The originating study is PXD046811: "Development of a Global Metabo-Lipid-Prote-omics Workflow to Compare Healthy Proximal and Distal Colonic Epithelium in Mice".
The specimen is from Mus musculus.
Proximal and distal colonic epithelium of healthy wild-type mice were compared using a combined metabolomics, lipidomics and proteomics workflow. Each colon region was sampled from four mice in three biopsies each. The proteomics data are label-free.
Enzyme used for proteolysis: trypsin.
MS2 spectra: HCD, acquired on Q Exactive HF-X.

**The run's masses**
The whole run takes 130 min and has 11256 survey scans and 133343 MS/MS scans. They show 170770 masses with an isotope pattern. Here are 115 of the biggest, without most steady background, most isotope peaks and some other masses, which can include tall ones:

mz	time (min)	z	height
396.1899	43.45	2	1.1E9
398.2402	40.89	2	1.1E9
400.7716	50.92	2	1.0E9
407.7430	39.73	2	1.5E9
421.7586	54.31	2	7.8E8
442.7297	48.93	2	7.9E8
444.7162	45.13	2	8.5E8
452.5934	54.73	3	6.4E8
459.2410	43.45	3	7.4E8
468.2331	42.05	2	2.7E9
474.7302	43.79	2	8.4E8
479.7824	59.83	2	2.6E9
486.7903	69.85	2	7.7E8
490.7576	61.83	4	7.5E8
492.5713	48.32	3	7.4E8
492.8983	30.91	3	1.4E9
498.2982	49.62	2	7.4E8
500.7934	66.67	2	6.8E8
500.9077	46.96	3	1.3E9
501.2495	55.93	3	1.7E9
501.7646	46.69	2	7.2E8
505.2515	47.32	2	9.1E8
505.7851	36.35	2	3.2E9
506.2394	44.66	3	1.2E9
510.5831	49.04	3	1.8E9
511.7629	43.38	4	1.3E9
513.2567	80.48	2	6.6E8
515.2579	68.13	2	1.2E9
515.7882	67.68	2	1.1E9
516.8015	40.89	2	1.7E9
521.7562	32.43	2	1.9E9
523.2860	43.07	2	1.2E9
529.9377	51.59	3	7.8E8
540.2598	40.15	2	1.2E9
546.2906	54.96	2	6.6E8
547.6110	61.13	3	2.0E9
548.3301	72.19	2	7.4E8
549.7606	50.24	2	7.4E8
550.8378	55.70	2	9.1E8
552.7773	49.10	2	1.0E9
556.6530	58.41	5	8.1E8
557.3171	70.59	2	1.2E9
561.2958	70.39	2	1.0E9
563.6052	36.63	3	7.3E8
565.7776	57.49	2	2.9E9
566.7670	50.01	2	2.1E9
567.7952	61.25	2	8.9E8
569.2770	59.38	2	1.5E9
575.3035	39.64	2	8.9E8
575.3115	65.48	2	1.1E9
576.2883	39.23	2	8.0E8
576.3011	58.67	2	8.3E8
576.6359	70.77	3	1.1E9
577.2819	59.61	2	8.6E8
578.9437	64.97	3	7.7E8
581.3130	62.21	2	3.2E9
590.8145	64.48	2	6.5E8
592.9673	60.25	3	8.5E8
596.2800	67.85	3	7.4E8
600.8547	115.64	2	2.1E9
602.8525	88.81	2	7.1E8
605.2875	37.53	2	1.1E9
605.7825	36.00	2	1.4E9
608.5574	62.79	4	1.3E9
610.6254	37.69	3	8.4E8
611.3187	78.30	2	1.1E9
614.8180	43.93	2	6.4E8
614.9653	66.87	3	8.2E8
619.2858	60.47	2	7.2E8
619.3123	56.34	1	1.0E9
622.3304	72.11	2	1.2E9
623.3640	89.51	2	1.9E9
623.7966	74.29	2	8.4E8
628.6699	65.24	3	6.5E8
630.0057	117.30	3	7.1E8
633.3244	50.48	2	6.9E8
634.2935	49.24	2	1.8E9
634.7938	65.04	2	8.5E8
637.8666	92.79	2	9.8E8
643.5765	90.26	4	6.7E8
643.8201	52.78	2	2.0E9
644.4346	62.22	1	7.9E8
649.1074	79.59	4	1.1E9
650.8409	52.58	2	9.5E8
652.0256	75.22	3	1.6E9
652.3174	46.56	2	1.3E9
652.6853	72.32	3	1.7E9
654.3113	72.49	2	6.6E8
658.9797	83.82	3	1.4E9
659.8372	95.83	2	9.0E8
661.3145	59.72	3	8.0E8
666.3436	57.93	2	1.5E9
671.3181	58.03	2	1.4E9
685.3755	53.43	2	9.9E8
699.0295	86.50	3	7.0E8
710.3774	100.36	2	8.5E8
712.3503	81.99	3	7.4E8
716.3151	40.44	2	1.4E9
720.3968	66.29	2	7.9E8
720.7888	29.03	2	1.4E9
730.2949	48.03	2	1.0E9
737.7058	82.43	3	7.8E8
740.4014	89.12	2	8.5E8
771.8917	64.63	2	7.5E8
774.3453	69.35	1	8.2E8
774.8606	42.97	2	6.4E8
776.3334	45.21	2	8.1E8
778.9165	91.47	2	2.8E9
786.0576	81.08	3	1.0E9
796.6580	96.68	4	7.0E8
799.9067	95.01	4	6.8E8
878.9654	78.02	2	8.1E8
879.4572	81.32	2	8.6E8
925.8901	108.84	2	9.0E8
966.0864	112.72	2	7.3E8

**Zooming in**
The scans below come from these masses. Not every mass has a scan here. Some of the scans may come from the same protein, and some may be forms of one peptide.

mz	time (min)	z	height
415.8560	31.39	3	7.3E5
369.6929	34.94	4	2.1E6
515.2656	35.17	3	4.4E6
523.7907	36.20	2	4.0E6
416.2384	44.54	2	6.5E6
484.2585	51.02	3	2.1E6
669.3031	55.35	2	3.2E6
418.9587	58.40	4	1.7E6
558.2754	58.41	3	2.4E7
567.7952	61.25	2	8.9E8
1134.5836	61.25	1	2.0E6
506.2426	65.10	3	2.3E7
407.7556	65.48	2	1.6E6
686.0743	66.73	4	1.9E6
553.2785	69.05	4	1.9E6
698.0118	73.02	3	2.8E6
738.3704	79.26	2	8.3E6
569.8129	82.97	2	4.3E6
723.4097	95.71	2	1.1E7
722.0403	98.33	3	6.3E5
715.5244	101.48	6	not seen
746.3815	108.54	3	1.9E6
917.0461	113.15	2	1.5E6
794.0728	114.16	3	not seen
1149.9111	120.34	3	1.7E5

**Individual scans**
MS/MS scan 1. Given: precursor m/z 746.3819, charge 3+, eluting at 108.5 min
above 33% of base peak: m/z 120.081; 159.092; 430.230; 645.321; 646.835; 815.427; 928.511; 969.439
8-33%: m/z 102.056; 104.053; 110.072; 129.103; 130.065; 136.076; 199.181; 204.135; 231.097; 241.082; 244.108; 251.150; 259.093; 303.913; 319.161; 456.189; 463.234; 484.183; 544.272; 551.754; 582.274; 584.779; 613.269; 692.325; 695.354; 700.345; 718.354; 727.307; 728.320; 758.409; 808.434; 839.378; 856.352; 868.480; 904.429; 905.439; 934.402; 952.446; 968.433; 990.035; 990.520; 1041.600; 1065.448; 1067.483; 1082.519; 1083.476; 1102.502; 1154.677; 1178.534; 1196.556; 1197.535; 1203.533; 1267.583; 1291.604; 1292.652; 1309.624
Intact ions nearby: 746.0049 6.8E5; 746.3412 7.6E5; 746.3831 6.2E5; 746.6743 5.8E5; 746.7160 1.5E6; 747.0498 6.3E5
Ion assignments:
| m/z | ion |
|---|---|
| 204.135 | y2 |
| 430.230 | y4 |
| 544.272 | y5 |
| 645.321 | y6 |
| 758.409 | y7 |
| 815.427 | y8 |
| 928.511 | y9 |
| 1041.600 | y10 |
| 1154.677 | y11 |
| 868.480 | y16++ |
| 990.035 | y18++ |
| 259.093 | b2 |
| 1083.476 | b9 |
| 1196.556 | b10 |
| 1309.624 | b11 |
| 129.103 | y1-H2O |
| 241.082 | b2-H2O |
| 484.183 | b4-H2O |
| 934.402 | b8-H2O |
| 1065.448 | b9-H2O |
| 1178.534 | b10-H2O |
| 1291.604 | b11-H2O |
| 102.056 | a1 |
| 231.097 | a2 |
| 244.108 | int GW |
| 104.053 | immonium M |
| 110.072 | immonium H |
| 159.092 | immonium W |
Top candidate: EEGWLAEHMLILGITNPEGK (secure)
Protein: Phosphoenolpyruvate carboxykinase, cytosolic [GTP] (Pck1, Q9Z2V4)
Apparently also in the isolation window: LHPDPGTWESFLENFM(ox)DGK, charge 3, m/z 746.00; its peaks: b2 251.150, y3 319.161, b4 463.234, y5 613.269, b7 718.354, y6 727.307, y7 856.352, b8 904.429, y8 969.439, y10 1203.533, b11 1267.583

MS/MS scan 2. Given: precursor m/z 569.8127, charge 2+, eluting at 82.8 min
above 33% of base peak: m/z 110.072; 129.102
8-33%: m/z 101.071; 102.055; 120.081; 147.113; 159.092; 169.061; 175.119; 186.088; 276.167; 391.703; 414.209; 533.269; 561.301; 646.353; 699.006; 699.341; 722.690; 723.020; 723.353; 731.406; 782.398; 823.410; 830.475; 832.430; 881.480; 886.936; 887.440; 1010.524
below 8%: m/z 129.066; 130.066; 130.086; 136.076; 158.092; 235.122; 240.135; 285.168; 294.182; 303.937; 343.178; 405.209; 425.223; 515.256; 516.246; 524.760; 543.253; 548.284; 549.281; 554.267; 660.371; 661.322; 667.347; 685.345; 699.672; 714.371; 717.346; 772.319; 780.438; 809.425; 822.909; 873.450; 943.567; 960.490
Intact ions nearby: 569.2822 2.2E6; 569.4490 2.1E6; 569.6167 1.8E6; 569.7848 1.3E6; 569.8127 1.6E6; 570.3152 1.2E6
Ion assignments:
| m/z | ion |
|---|---|
| 147.113 | y1 |
| 294.182 | y2 |
| 425.223 | y3 |
| 554.267 | y4 |
| 667.347 | y5 |
| 780.438 | y6 |
| 881.480 | y7 |
| 1010.524 | y8 |
| 129.102 | y1-H2O |
| 130.086 | y1-NH3 |
| 240.135 | b2-H2O |
| 561.301 | parent-NH3++ |
| 102.055 | immonium E |
| 120.081 | immonium F |
Top candidate: KETLLEMFK (secure)
Protein: Threonine--tRNA ligase 1, cytoplasmic (Tars1, Q9D0R2)

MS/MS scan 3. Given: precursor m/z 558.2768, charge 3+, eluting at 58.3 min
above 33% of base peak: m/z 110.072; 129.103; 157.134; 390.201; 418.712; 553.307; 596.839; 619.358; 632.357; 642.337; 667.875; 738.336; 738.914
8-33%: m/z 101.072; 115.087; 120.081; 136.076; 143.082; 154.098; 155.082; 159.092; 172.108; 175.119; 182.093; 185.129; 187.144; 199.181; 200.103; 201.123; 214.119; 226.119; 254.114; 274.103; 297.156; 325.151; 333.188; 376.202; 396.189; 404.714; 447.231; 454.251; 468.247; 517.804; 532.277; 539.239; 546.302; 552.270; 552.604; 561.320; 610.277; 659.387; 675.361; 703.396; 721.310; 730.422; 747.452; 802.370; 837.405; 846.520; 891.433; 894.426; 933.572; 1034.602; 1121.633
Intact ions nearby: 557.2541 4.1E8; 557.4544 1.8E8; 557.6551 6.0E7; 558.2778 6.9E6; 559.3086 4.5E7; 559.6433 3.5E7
Ion assignments:
| m/z | ion |
|---|---|
| 175.119 | y1 |
| 539.239 | y4 |
| 610.277 | y5 |
| 738.336 | y6 |
| 837.405 | y7 |
| 894.426 | y8 |
| 642.337 | b5 |
| 390.201 | b6++ |
| 418.712 | b7++ |
| 468.247 | b8++ |
| 532.277 | b9++ |
| 721.310 | y6-NH3 |
| 552.270 | parent-H2O+++ |
| 552.604 | parent-NH3+++ |
| 101.072 | immonium Q |
| 110.072 | immonium H |
| 120.081 | immonium F |
| 159.092 | immonium W |
Top candidate: RLWADHGVQAC(cam)FGR (secure)
Protein: Guanine nucleotide-binding protein G(i) subunit alpha-2 (Gnai2, P08752)

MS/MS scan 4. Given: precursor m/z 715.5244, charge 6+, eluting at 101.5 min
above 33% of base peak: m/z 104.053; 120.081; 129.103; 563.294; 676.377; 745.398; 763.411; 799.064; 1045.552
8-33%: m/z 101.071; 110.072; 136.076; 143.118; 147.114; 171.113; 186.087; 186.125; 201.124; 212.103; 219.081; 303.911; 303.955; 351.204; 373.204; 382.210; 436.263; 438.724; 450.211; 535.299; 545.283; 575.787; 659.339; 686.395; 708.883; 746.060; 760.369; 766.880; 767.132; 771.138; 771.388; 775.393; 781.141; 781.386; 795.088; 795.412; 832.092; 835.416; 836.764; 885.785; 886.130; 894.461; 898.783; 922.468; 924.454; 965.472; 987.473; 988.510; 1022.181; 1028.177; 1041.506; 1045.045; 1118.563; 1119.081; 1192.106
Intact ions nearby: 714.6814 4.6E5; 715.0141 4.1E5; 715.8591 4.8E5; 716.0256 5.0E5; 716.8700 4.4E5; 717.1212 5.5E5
Ion assignments:
| m/z | ion |
|---|---|
| 147.114 | y1 |
| 351.204 | y3 |
| 686.395 | y6 |
| 436.263 | y8++ |
| 988.510 | y17++ |
| 659.339 | y17+++ |
| 1045.045 | y18++ |
| 746.060 | y19+++ |
| 1192.106 | y20++ |
| 795.088 | y20+++ |
| 885.785 | y23+++ |
| 450.211 | b5 |
| 563.294 | b6 |
| 676.377 | b7 |
| 763.411 | b8 |
| 382.210 | b8++ |
| 894.461 | b9 |
| 965.472 | b10 |
| 575.787 | b12++ |
| 760.369 | b16++ |
| 129.103 | y1-H2O |
| 186.125 | y2-H2O |
| 545.283 | b6-H2O |
| 745.398 | b8-H2O |
| 373.204 | b8-H2O++ |
| 438.724 | b9-H2O++ |
| 535.299 | a6 |
| 143.118 | int GI-CO |
| 171.113 | int GI |
| 186.087 | int AN |
| 201.124 | int LS |
| 212.103 | int PN |
| 219.081 | int SM |
| 101.071 | immonium Q |
| 104.053 | immonium M |
| 110.072 | immonium H |
| 120.081 | immonium F |
| 1045.552 | y18++ M+1 |
Top candidate: HTGPGILSMANAGPNTNGSQFFIC(cam)TAKTEWLDGKHVVFGK (probable)
Protein: Peptidyl-prolyl cis-trans isomerase A (Ppia, P17742)

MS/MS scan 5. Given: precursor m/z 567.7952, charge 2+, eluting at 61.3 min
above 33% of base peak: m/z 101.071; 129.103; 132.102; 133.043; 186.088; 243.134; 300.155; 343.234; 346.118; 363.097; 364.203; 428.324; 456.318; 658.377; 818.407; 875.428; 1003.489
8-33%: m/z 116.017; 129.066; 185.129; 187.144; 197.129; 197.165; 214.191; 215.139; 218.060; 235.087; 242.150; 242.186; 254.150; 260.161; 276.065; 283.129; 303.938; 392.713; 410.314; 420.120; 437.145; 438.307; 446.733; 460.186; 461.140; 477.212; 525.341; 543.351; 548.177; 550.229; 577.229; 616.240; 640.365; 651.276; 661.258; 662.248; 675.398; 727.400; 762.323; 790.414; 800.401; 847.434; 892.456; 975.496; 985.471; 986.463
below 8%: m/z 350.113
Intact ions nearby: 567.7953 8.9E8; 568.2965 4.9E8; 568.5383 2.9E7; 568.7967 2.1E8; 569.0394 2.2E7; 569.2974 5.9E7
Ion assignments:
| m/z | ion |
|---|---|
| 132.102 | y1 |
| 260.161 | y2 |
| 477.212 | y4 |
| 242.186 | b2 |
| 343.234 | b3 |
| 456.318 | b4 |
| 543.351 | b5 |
| 658.377 | b6 |
| 818.407 | b7 |
| 875.428 | b8 |
| 1003.489 | b9 |
| 242.150 | y2-H2O |
| 243.134 | y2-NH3 |
| 300.155 | y3-NH3 |
| 460.186 | y4-NH3 |
| 661.258 | y6-H2O |
| 662.248 | y6-NH3 |
| 438.307 | b4-H2O |
| 525.341 | b5-H2O |
| 640.365 | b6-H2O |
| 800.401 | b7-H2O |
| 985.471 | b9-H2O |
| 986.463 | b9-NH3 |
| 214.191 | a2 |
| 428.324 | a4 |
| 790.414 | a7 |
| 847.434 | a8 |
| 975.496 | a9 |
| 186.088 | int GQ |
| 187.144 | int IT-CO |
| 197.129 | int IT-H2O |
| 215.139 | int IT |
| 218.060 | int C(cam)G |
| 276.065 | int DC(cam) |
| 346.118 | int C(cam)GQ |
| 363.097 | int SDC(cam) |
| 420.120 | int SDC(cam)G |
| 101.071 | immonium Q |
| 133.043 | immonium C(cam) |
Top candidate: KITISDC(cam)GQL (secure)
Protein: Peptidyl-prolyl cis-trans isomerase A (Ppia, P17742)

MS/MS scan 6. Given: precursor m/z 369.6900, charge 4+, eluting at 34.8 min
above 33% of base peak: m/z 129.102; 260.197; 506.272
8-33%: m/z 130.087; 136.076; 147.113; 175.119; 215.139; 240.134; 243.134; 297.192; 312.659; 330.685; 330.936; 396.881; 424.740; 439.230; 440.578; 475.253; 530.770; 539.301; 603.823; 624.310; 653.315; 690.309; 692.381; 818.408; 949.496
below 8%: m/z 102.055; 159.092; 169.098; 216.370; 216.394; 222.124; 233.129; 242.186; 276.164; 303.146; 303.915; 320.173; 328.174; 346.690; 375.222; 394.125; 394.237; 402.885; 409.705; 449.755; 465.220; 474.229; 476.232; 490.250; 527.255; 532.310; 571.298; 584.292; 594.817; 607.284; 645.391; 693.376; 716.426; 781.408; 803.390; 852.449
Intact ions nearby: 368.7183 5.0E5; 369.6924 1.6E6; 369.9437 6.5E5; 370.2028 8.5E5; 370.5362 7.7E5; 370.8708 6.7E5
Ion assignments:
| m/z | ion |
|---|---|
| 175.119 | y1 |
| 474.229 | y8++ |
| 530.770 | y9++ |
| 215.139 | b2 |
| 465.220 | y8-H2O++ |
Top candidate: TLGGSIAPMDVC(cam)VR (probable)
Protein: N-acetylglucosamine-6-phosphate deacetylase (Amdhd2, Q8JZV7)

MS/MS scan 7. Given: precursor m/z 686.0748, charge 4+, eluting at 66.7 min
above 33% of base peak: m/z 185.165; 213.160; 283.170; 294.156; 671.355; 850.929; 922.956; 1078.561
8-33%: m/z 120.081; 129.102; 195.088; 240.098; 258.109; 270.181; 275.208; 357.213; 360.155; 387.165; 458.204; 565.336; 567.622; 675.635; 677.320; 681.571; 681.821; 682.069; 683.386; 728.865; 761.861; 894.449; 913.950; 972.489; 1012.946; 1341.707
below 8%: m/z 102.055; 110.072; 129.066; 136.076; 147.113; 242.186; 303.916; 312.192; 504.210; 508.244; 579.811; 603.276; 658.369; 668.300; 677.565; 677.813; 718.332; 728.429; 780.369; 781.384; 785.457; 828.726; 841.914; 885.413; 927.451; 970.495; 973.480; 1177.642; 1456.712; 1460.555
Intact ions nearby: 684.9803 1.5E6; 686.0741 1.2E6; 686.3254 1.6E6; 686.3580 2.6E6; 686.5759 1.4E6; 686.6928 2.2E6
Ion assignments:
| m/z | ion |
|---|---|
| 565.336 | y4 |
| 283.170 | y4++ |
| 761.861 | y12++ |
| 508.244 | y12+++ |
| 1012.946 | y16++ |
| 675.635 | y16+++ |
| 718.332 | y17+++ |
| 828.726 | y20+++ |
| 258.109 | b2 |
| 240.098 | b2-H2O |
| 387.165 | b3-H2O |
| 458.204 | b4-H2O |
| 102.055 | a1 |
| 681.571 | parent-H2O++++ |
| 681.821 | parent-NH3++++ |
| 110.072 | immonium H |
| 120.081 | immonium F |
| 682.069 | parent-NH3++++ M+1 |
Top candidate: EQFALKPMNC(cam)PGHC(cam)LMFDHRPR (uncertain)
Protein: Threonine--tRNA ligase 1, cytoplasmic (Tars1, Q9D0R2), if the peptide is right

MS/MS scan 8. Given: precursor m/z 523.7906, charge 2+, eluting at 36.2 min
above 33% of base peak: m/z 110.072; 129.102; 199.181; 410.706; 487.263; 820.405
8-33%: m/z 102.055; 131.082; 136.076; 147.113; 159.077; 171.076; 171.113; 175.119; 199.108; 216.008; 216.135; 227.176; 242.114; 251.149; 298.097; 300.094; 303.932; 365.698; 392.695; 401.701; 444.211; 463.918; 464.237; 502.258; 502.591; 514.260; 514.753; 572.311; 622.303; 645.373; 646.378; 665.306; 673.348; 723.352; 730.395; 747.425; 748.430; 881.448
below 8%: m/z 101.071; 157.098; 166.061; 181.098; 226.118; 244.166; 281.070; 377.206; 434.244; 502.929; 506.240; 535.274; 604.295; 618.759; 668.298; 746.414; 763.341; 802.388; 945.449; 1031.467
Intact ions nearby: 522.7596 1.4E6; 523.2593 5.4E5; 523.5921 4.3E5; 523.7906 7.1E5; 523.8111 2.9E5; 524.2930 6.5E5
Ion assignments:
| m/z | ion |
|---|---|
| 377.206 | y3 |
| 464.237 | y4 |
| 535.274 | y5 |
| 622.303 | y6 |
| 723.352 | y7 |
| 820.405 | y8 |
| 410.706 | y8++ |
| 227.176 | b2 |
| 604.295 | y6-H2O |
| 802.388 | y8-H2O |
| 401.701 | y8-H2O++ |
| 199.181 | a2 |
| 444.211 | int PTSAS |
| 102.055 | immonium E |
Top candidate: IIPTSASKTE (secure)
Protein: Vesicle-associated membrane protein-associated protein B (Vapb, Q9QY76)

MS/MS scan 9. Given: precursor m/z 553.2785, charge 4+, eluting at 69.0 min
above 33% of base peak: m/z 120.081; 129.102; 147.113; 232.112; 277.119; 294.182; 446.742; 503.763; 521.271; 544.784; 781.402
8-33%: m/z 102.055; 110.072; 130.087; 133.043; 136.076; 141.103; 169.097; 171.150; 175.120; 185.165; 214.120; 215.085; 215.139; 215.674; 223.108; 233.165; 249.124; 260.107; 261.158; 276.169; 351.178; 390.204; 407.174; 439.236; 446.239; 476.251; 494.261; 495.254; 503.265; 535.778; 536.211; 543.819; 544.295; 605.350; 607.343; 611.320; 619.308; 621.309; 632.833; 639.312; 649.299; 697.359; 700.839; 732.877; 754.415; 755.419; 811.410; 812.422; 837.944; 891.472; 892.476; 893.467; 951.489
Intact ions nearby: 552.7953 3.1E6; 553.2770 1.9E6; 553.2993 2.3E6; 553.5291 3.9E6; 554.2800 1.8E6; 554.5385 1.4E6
Ion assignments:
| m/z | ion |
|---|---|
| 147.113 | y1 |
| 261.158 | y2 |
| 951.489 | y8 |
| 476.251 | y8++ |
| 632.833 | y11++ |
| 697.359 | y12++ |
| 732.877 | y13++ |
| 781.402 | y14++ |
| 521.271 | y14+++ |
| 837.944 | y15++ |
| 260.107 | b2 |
| 407.174 | b3 |
| 649.299 | b5 |
| 129.102 | y1-H2O |
| 130.087 | y1-NH3 |
| 893.467 | y16-H2O++ |
| 621.309 | b11-H2O++ |
| 133.043 | a1 |
| 232.112 | a2 |
| 141.103 | int PA-CO |
| 169.097 | int PA |
| 249.124 | int FE-CO |
| 277.119 | int FE |
| 390.204 | int FEL |
| 102.055 | immonium E |
| 110.072 | immonium H |
| 120.081 | immonium F |
Top candidate: C(cam)VFELPAENAKPHDVEINK (secure)
Protein: Vesicle-associated membrane protein-associated protein B (Vapb, Q9QY76)

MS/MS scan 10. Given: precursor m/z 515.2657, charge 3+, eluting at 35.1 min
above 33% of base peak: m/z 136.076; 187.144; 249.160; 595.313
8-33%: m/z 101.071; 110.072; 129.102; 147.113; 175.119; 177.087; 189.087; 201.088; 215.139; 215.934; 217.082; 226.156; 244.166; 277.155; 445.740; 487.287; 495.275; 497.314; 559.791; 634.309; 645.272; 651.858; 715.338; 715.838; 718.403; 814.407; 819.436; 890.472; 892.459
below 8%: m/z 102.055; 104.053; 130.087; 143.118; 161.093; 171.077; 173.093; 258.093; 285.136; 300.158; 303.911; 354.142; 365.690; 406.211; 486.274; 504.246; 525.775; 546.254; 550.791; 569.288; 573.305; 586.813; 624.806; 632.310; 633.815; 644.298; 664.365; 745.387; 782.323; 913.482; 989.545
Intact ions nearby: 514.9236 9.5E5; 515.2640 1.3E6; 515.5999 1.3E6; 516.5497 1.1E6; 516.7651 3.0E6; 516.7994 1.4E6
Ion assignments:
| m/z | ion |
|---|---|
| 147.113 | y1 |
| 244.166 | y2 |
| 497.314 | y5 |
| 249.160 | y5++ |
| 664.365 | y13++ |
| 217.082 | b2 |
| 645.272 | b6 |
| 129.102 | y1-H2O |
| 130.087 | y1-NH3 |
| 226.156 | y2-H2O |
| 189.087 | a2 |
| 102.055 | immonium E |
| 110.072 | immonium H |
Top candidate: SEGPHHITSTPGVPK (probable)
Protein: Signal-induced proliferation-associated 1-like protein 1 (Sipa1l1, Q8C0T5)

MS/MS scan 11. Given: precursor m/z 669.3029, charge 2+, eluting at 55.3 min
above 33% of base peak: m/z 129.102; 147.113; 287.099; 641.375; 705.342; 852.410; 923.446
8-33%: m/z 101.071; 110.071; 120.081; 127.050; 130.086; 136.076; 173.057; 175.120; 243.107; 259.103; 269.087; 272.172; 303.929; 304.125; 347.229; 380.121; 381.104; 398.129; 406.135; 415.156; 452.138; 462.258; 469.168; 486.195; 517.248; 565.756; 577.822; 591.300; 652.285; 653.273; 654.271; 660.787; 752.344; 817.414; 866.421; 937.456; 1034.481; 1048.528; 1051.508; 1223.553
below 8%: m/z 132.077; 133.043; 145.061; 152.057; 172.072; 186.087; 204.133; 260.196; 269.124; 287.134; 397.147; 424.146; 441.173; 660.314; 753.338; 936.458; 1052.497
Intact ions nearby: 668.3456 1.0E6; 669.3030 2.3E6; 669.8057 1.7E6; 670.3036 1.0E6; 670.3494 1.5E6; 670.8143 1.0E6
Ion assignments:
| m/z | ion |
|---|---|
| 147.113 | y1 |
| 260.196 | y2 |
| 347.229 | y3 |
| 462.258 | y4 |
| 591.300 | y5 |
| 705.342 | y6 |
| 852.410 | y7 |
| 923.446 | y8 |
| 1051.508 | y9 |
| 173.057 | b2 |
| 287.099 | b3 |
| 415.156 | b4 |
| 486.195 | b5 |
| 129.102 | y1-H2O |
| 130.086 | y1-NH3 |
| 1034.481 | y9-NH3 |
| 517.248 | y9-H2O++ |
| 269.087 | b3-H2O |
| 397.147 | b4-H2O |
| 398.129 | b4-NH3 |
| 469.168 | b5-NH3 |
| 145.061 | a2 |
| 259.103 | a3 |
| 660.787 | parent-NH3++ |
| 172.072 | int GN |
| 243.107 | int NQ |
| 101.071 | immonium Q |
| 120.081 | immonium F |
Top candidate: N(deam)GNQAFNEDSLK (uncertain); else NGN(deam)QAFNEDSLK (uncertain)
Positional isomers that this scan does not fully resolve.
Protein: Ragulator complex protein LAMTOR2 (Lamtor2, Q9JHS3)

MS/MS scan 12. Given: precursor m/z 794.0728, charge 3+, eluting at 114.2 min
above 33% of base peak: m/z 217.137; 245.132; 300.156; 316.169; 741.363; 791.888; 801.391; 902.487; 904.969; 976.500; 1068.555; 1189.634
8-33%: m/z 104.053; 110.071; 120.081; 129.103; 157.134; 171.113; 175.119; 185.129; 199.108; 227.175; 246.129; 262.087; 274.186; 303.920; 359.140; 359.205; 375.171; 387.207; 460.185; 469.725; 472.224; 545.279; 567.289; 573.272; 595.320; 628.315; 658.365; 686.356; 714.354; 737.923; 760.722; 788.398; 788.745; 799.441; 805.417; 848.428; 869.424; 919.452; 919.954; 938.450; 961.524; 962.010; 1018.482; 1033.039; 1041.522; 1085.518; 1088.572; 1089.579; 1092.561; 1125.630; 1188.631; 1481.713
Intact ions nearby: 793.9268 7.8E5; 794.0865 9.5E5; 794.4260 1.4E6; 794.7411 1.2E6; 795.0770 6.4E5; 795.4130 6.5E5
Ion assignments:
| m/z | ion |
|---|---|
| 175.119 | y1 |
| 359.205 | y3 |
| 658.365 | y5 |
| 902.487 | y7 |
| 1088.572 | y8 |
| 869.424 | y14++ |
| 919.954 | y15++ |
| 976.500 | y16++ |
| 1033.039 | y17++ |
| 1068.555 | y18++ |
| 245.132 | b2 |
| 316.169 | b3 |
| 788.398 | b14++ |
| 217.137 | a2 |
| 387.207 | int WLS |
| 104.053 | immonium M |
| 120.081 | immonium F |
| 1089.579 | y8 M+1 |
Top candidate: MIAILTEN(deam)YGGKWPFWLSPR (probable)
Protein: Threonine--tRNA ligase 1, cytoplasmic (Tars1, Q9D0R2)

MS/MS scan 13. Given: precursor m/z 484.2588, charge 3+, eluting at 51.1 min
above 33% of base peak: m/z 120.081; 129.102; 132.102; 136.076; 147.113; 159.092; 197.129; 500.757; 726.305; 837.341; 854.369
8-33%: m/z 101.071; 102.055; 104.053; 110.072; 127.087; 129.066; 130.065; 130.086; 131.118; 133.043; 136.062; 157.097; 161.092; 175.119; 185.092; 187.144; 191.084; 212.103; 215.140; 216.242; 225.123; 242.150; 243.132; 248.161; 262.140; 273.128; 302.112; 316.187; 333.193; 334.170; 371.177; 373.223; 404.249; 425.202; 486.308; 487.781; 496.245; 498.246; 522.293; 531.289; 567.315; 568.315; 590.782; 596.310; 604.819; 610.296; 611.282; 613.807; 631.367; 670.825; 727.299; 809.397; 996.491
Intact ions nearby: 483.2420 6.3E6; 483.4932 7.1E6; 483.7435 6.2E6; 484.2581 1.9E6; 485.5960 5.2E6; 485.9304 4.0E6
Ion assignments:
| m/z | ion |
|---|---|
| 132.102 | y1 |
| 159.092 | b3++ |
| 487.781 | b9++ |
| 596.310 | b11++ |
| 242.150 | y2-H2O |
| 243.132 | y2-NH3 |
| 161.092 | a2 |
| 101.071 | immonium Q |
| 133.043 | immonium C(cam) |
Top candidate: TSKKITISDC(cam)GQL (probable)
Protein: Peptidyl-prolyl cis-trans isomerase A (Ppia, P17742)

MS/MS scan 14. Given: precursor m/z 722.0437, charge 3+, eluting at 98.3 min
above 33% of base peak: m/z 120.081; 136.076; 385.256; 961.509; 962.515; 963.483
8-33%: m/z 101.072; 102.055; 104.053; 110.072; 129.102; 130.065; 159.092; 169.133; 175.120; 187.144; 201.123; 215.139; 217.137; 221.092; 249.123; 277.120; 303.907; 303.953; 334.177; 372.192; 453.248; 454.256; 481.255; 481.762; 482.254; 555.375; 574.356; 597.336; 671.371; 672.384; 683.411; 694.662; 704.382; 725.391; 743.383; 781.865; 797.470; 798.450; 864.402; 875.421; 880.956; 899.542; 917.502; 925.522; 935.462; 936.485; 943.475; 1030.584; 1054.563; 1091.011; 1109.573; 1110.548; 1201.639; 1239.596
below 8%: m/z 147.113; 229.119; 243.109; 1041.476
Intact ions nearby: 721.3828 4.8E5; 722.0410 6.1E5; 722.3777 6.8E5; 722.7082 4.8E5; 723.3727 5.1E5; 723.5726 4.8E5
Ion assignments:
| m/z | ion |
|---|---|
| 175.120 | y1 |
| 385.256 | y3 |
| 683.411 | y6 |
| 797.470 | y7 |
| 925.522 | y8 |
| 1054.563 | y9 |
| 1201.639 | y10 |
| 215.139 | b2 |
| 704.382 | b6 |
| 864.402 | b7 |
| 963.483 | b8 |
| 1110.548 | b9 |
| 1239.596 | b10 |
| 187.144 | a2 |
| 101.072 | immonium Q |
| 102.055 | immonium E |
| 120.081 | immonium F |
Top candidate: TLRDAFC(cam)VFEQNQGLPLR (probable)
Protein: Amine oxidase [copper-containing] 3 (Aoc3, O70423)

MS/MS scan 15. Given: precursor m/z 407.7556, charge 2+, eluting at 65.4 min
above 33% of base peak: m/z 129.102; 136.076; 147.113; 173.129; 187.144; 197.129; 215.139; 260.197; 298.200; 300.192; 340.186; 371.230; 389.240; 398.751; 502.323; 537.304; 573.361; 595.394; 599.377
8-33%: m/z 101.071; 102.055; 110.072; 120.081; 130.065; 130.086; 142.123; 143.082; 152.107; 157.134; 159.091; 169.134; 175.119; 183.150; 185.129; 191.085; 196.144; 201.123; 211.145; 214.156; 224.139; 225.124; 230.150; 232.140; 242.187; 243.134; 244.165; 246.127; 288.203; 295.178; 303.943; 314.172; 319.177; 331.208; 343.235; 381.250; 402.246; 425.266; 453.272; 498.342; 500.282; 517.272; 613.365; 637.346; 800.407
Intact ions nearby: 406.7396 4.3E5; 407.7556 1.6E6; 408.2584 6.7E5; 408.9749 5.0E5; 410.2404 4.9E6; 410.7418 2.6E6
Ion assignments:
| m/z | ion |
|---|---|
| 147.113 | y1 |
| 260.197 | y2 |
| 389.240 | y3 |
| 502.323 | y4 |
| 573.361 | y5 |
| 129.102 | y1-H2O |
| 130.086 | y1-NH3 |
| 242.187 | y2-H2O |
| 371.230 | y3-H2O |
| 224.139 | b2-H2O |
| 225.124 | b2-NH3 |
| 295.178 | b3-H2O |
| 537.304 | b5-H2O |
| 101.071 | a1 |
| 214.156 | a2 |
| 398.751 | parent-H2O++ |
| 314.172 | int AIE |
| 102.055 | immonium E |
Top candidate: QLAIELK (secure)
Protein: Serine/threonine-protein kinase N1 (Pkn1, P70268)

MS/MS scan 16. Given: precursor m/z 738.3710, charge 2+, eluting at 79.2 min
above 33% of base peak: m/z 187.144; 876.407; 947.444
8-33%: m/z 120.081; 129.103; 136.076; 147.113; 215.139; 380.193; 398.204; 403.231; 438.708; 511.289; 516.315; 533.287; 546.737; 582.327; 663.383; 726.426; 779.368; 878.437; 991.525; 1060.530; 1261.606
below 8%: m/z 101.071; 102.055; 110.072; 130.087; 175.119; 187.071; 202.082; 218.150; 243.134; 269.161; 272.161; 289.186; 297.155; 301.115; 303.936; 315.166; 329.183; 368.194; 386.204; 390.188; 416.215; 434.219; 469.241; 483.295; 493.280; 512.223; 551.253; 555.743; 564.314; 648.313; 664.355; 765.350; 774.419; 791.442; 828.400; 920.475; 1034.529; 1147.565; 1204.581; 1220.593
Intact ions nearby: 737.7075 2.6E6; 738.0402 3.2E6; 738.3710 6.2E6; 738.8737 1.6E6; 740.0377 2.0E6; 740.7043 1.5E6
Ion assignments:
| m/z | ion |
|---|---|
| 175.119 | y1 |
| 434.219 | y3 |
| 533.287 | y4 |
| 648.313 | y5 |
| 876.407 | y7 |
| 438.708 | y7++ |
| 947.444 | y8 |
| 1060.530 | y9 |
| 1147.565 | y10 |
| 1204.581 | y11 |
| 1261.606 | y12 |
| 215.139 | b2 |
| 272.161 | b3 |
| 329.183 | b4 |
| 416.215 | b5 |
| 398.204 | b5-H2O |
| 511.289 | b6-H2O |
| 582.327 | b7-H2O |
| 187.144 | a2 |
| 202.082 | int GGS |
| 315.166 | int LGGS |
Top candidate: TLGGSIAPMDVC(cam)VR (secure)
Protein: N-acetylglucosamine-6-phosphate deacetylase (Amdhd2, Q8JZV7)

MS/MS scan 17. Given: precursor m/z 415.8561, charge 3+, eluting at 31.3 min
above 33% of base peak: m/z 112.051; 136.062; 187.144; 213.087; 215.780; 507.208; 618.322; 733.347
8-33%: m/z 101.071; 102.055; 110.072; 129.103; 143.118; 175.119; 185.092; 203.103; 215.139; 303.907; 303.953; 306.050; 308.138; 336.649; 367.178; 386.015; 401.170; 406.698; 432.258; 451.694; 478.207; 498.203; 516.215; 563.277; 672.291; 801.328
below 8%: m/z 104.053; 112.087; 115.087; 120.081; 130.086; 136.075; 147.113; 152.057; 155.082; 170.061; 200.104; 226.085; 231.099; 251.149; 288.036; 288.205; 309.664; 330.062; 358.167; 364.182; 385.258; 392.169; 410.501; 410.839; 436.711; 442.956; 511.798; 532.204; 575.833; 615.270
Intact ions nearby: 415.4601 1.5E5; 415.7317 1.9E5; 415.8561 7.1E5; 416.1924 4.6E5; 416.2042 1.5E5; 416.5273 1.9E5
Ion assignments:
| m/z | ion |
|---|---|
| 175.119 | y1 |
| 478.207 | y4 |
| 615.270 | y5 |
| 308.138 | y5++ |
| 672.291 | y6 |
| 336.649 | y6++ |
| 801.328 | y7 |
| 401.170 | y7++ |
| 451.694 | y8++ |
| 516.215 | y9++ |
| 215.139 | b2 |
| 392.169 | y7-H2O++ |
| 507.208 | y9-H2O++ |
| 187.144 | a2 |
| 102.055 | immonium E |
| 104.053 | immonium M |
| 110.072 | immonium H |
| 112.087 | immonium R-NH3 |
Top candidate: TLETEGHGMDR (secure)
Protein: Signal-induced proliferation-associated 1-like protein 1 (Sipa1l1, Q8C0T5)

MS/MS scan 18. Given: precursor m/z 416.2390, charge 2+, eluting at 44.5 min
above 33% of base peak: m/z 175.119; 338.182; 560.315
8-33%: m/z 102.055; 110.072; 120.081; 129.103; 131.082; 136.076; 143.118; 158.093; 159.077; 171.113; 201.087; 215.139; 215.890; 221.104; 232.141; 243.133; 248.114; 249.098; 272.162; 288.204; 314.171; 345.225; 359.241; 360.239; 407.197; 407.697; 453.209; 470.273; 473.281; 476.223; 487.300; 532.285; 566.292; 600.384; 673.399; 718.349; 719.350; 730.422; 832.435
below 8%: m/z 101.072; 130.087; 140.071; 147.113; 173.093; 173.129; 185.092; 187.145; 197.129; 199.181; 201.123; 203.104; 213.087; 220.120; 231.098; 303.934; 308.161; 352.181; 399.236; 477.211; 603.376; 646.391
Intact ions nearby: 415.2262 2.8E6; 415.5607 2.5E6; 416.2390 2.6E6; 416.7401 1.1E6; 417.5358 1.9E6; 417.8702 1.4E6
Ion assignments:
| m/z | ion |
|---|---|
| 175.119 | y1 |
| 232.141 | y2 |
| 345.225 | y3 |
| 473.281 | y4 |
| 560.315 | y5 |
| 673.399 | y6 |
| 730.422 | y7 |
| 159.077 | b2 |
| 272.162 | b3 |
| 158.093 | y1-NH3 |
| 131.082 | a2 |
| 101.072 | immonium Q |
Top candidate: TGLSQLGR (secure)
Protein: Phosphoenolpyruvate carboxykinase, cytosolic [GTP] (Pck1, Q9Z2V4)

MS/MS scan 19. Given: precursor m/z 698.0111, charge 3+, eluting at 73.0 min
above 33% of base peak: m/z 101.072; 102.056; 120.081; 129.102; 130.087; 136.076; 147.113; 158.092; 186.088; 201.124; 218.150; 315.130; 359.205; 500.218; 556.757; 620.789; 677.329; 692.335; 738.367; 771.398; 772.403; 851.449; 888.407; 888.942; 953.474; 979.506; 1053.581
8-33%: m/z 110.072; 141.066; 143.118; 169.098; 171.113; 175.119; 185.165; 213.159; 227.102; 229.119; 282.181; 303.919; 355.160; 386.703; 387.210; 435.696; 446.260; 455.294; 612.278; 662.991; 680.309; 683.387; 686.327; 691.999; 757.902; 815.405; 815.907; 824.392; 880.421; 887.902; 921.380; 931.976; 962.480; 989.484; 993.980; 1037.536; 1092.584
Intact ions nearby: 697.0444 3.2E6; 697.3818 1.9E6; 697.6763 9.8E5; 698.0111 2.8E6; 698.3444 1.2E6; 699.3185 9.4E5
Ion assignments: none
Top candidate: unassigned

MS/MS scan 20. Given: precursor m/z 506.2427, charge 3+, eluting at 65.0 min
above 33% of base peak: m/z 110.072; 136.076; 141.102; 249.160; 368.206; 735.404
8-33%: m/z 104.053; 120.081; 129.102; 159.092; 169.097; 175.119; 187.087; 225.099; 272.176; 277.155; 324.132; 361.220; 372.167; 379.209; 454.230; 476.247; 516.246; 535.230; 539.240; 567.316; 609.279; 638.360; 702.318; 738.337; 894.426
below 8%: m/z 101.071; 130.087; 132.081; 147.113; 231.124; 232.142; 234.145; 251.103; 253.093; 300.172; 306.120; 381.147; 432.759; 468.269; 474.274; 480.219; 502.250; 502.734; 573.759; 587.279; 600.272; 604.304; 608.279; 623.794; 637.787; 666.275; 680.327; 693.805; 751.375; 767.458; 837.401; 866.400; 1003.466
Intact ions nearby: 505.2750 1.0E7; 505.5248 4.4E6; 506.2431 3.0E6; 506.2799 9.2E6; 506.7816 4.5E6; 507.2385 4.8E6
Compared with scan 3, this peptide measures about 156.10 Da lighter. The peaks in common include scan 3's y1, y4, y6, y7 and y8. Shifted by that mass, divided by the ion's charge: that scan's b9++ to 454.230 (b8++ here).
Ion assignments:
| m/z | ion |
|---|---|
| 175.119 | y1 |
| 232.142 | y2 |
| 379.209 | y3 |
| 539.240 | y4 |
| 738.337 | y6 |
| 837.401 | y7 |
| 894.426 | y8 |
| 516.246 | y9++ |
| 573.759 | y10++ |
| 609.279 | y11++ |
| 702.318 | y12++ |
| 300.172 | b2 |
| 454.230 | b8++ |
| 600.272 | y11-H2O++ |
| 693.805 | y12-NH3++ |
| 272.176 | a2 |
| 324.132 | int ADH |
| 101.071 | immonium Q |
| 110.072 | immonium H |
| 120.081 | immonium F |
| 159.092 | immonium W |
Top candidate: LWADHGVQAC(cam)FGR (secure)
Protein: Guanine nucleotide-binding protein G(i) subunit alpha-2 (Gnai2, P08752)
Apparently also in the isolation window: HSFYMLDKHDFQDSVR, charge 4, m/z 506.99; its peaks: b2 225.099, y3 361.220, b3 372.167, y4 476.247, b4 535.230, y5 604.304, b5 666.275, y6 751.375, y7 866.400, y8 1003.466

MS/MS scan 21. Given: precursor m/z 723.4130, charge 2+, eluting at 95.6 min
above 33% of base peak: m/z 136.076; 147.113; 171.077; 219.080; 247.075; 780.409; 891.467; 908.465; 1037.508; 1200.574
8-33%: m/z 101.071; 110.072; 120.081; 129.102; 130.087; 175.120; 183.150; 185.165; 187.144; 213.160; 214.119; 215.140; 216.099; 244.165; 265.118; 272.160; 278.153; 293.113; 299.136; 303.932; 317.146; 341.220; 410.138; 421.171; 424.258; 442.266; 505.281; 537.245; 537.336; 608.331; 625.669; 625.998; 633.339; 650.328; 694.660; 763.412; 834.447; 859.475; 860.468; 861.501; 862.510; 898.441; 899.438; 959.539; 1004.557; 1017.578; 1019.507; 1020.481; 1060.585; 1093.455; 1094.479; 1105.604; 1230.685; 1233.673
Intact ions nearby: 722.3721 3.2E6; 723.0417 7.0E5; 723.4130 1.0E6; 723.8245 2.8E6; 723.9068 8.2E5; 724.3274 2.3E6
Ion assignments:
| m/z | ion |
|---|---|
| 175.120 | y1 |
| 537.245 | y4 |
| 650.328 | y5 |
| 763.412 | y6 |
| 834.447 | y7 |
| 891.467 | y8 |
| 1004.557 | y9 |
| 1105.604 | y10 |
| 1233.673 | y11 |
| 213.160 | b2 |
| 341.220 | b3 |
| 442.266 | b4 |
| 608.331 | y11-H2O++ |
| 424.258 | b4-H2O |
| 537.336 | b5-H2O |
| 185.165 | a2 |
| 272.160 | int TLG |
| 101.071 | immonium Q |
Top candidate: VLQTLGALLTTC(cam)R (secure)
Protein: Nucleotide exchange factor SIL1 (Sil1, Q9EPK6)
Apparently also in the isolation window: DMYEQFQNIMK, charge 2, m/z 723.82; its peaks: y1 147.113, b2 247.075, y2 278.153, b3 410.138, y4 505.281, y5 633.339, y6 780.409, y7 908.465, y8 1037.508, y9 1200.574

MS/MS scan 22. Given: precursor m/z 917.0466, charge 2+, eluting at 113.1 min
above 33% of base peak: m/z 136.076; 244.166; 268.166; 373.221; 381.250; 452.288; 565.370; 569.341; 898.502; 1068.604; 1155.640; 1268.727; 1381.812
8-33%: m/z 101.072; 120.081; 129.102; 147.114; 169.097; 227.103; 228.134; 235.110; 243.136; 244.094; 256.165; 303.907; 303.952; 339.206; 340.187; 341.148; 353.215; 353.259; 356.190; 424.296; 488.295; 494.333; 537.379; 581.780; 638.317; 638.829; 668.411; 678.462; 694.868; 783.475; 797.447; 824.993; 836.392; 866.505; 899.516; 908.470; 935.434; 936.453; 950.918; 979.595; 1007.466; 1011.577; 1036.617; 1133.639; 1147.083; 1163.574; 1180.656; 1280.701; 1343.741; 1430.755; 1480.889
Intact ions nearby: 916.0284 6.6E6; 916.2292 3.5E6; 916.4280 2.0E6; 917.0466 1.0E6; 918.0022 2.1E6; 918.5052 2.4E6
Ion assignments:
| m/z | ion |
|---|---|
| 373.221 | y3 |
| 569.341 | y5 |
| 668.411 | y6 |
| 797.447 | y7 |
| 898.502 | y8 |
| 1011.577 | y9 |
| 1068.604 | y10 |
| 1155.640 | y11 |
| 1268.727 | y12 |
| 1381.812 | y13 |
| 1480.889 | y14 |
| 824.993 | y16++ |
| 353.215 | b4 |
| 452.288 | b5 |
| 565.370 | b6 |
| 678.462 | b7 |
| 356.190 | y3-NH3 |
| 424.296 | a5 |
| 537.379 | a6 |
| 169.097 | int AP |
| 268.166 | int PAV |
| 339.206 | int APAV |
| 381.250 | int PAVL |
| 494.333 | int PAVLL |
Top candidate: LAPAVLLSGLTEVPVPTR (secure)
Protein: Sodium bicarbonate cotransporter 3 (Slc4a7, Q8BTY2)
Apparently also in the isolation window: VGVFSYGSGLAATLYSLK, charge 2, m/z 916.99; its peaks: y1 147.114, b3 256.165, y8 866.505, y12 1180.656, y14 1430.755

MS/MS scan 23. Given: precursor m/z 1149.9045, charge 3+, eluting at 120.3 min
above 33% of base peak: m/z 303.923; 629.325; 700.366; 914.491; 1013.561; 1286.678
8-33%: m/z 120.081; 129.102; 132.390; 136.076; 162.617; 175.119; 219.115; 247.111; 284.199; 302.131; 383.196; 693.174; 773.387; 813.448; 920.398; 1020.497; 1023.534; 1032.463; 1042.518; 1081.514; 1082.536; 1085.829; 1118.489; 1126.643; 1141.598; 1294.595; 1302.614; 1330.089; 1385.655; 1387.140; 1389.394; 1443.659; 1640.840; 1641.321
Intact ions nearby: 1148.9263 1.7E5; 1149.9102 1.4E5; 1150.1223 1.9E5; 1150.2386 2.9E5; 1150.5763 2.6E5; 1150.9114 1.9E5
Ion assignments:
| m/z | ion |
|---|---|
| 175.119 | y1 |
| 629.325 | y5 |
| 700.366 | y6 |
| 813.448 | y7 |
| 914.491 | y8 |
| 1013.561 | y9 |
| 1126.643 | y10 |
| 1286.678 | y11 |
| 1118.489 | b10 |
| 1302.614 | b12 |
| 1081.514 | b20++ |
| 1385.655 | b13-H2O |
| 284.199 | int VLA |
| 383.196 | int GPLD |
| 120.081 | immonium F |
| 136.076 | immonium Y |
Top candidate: SFEANAFHDVLATYGPLDNVC(cam)IVTLAPELDR (probable)
Protein: N-acetylglucosamine-6-phosphate deacetylase (Amdhd2, Q8JZV7)

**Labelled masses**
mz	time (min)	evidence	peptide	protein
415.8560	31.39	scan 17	TLETEGHGMDR	Sipa1l1
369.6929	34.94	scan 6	TLGGSIAPMDVC(cam)VR	Amdhd2
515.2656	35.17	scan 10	SEGPHHITSTPGVPK	Sipa1l1
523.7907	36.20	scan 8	IIPTSASKTE	Vapb
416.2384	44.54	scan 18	TGLSQLGR	Pck1
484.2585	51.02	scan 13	TSKKITISDC(cam)GQL	Ppia
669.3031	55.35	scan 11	N(deam)GNQAFNEDSLK (site uncertain)	Lamtor2
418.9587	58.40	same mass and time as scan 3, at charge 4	RLWADHGVQAC(cam)FGR	Gnai2
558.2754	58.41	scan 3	RLWADHGVQAC(cam)FGR	Gnai2
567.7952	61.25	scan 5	KITISDC(cam)GQL	Ppia
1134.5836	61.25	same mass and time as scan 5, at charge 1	KITISDC(cam)GQL	Ppia
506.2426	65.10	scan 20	LWADHGVQAC(cam)FGR	Gnai2
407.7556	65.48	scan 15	QLAIELK	Pkn1
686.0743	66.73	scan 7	EQFALKPMNC(cam)PGHC(cam)LMFDHRPR (uncertain)	Tars1, if the peptide is right
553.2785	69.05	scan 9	C(cam)VFELPAENAKPHDVEINK	Vapb
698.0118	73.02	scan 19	not assigned	-
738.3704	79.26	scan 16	TLGGSIAPMDVC(cam)VR	Amdhd2
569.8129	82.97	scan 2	KETLLEMFK	Tars1
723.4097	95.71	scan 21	VLQTLGALLTTC(cam)R	Sil1
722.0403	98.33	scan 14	TLRDAFC(cam)VFEQNQGLPLR	Aoc3
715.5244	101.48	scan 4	HTGPGILSMANAGPNTNGSQFFIC(cam)TAKTEWLDGKHVVFGK	Ppia
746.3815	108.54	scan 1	EEGWLAEHMLILGITNPEGK	Pck1
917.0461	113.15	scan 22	LAPAVLLSGLTEVPVPTR	Slc4a7
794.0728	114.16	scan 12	MIAILTEN(deam)YGGKWPFWLSPR	Tars1
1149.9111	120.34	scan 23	SFEANAFHDVLATYGPLDNVC(cam)IVTLAPELDR	Amdhd2

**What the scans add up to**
- Scans 1 and 18: 2 peptides of Phosphoenolpyruvate carboxykinase, cytosolic [GTP] (Pck1, Q9Z2V4). These scans cover residues 108-115 and 257-276 of its 622 residues.
- Scans 2 and 12: 2 peptides of Threonine--tRNA ligase 1, cytoplasmic (Tars1, Q9D0R2). These scans cover residues 222-230 and 599-618 of its 722 residues. Scan 7 may belong here too.
- Scans 3 and 20: 2 peptides of Guanine nucleotide-binding protein G(i) subunit alpha-2 (Gnai2, P08752). These scans cover residues 130-143 of its 355 residues.
- Scans 4, 5 and 13: 3 peptides of Peptidyl-prolyl cis-trans isomerase A (Ppia, P17742). These scans cover residues 92-131 and 152-164 of its 164 residues.
- Scans 6, 16 and 23: 2 peptides of N-acetylglucosamine-6-phosphate deacetylase (Amdhd2, Q8JZV7). These scans cover residues 162-192 and 327-340 of its 409 residues.
- Scans 8 and 9: 2 peptides of Vesicle-associated membrane protein-associated protein B (Vapb, Q9QY76). These scans cover residues 121-149 of its 243 residues.
- Scans 10 and 17: 2 peptides of Signal-induced proliferation-associated 1-like protein 1 (Sipa1l1, Q8C0T5). These scans cover residues 59-73 and 1355-1365 of its 1782 residues.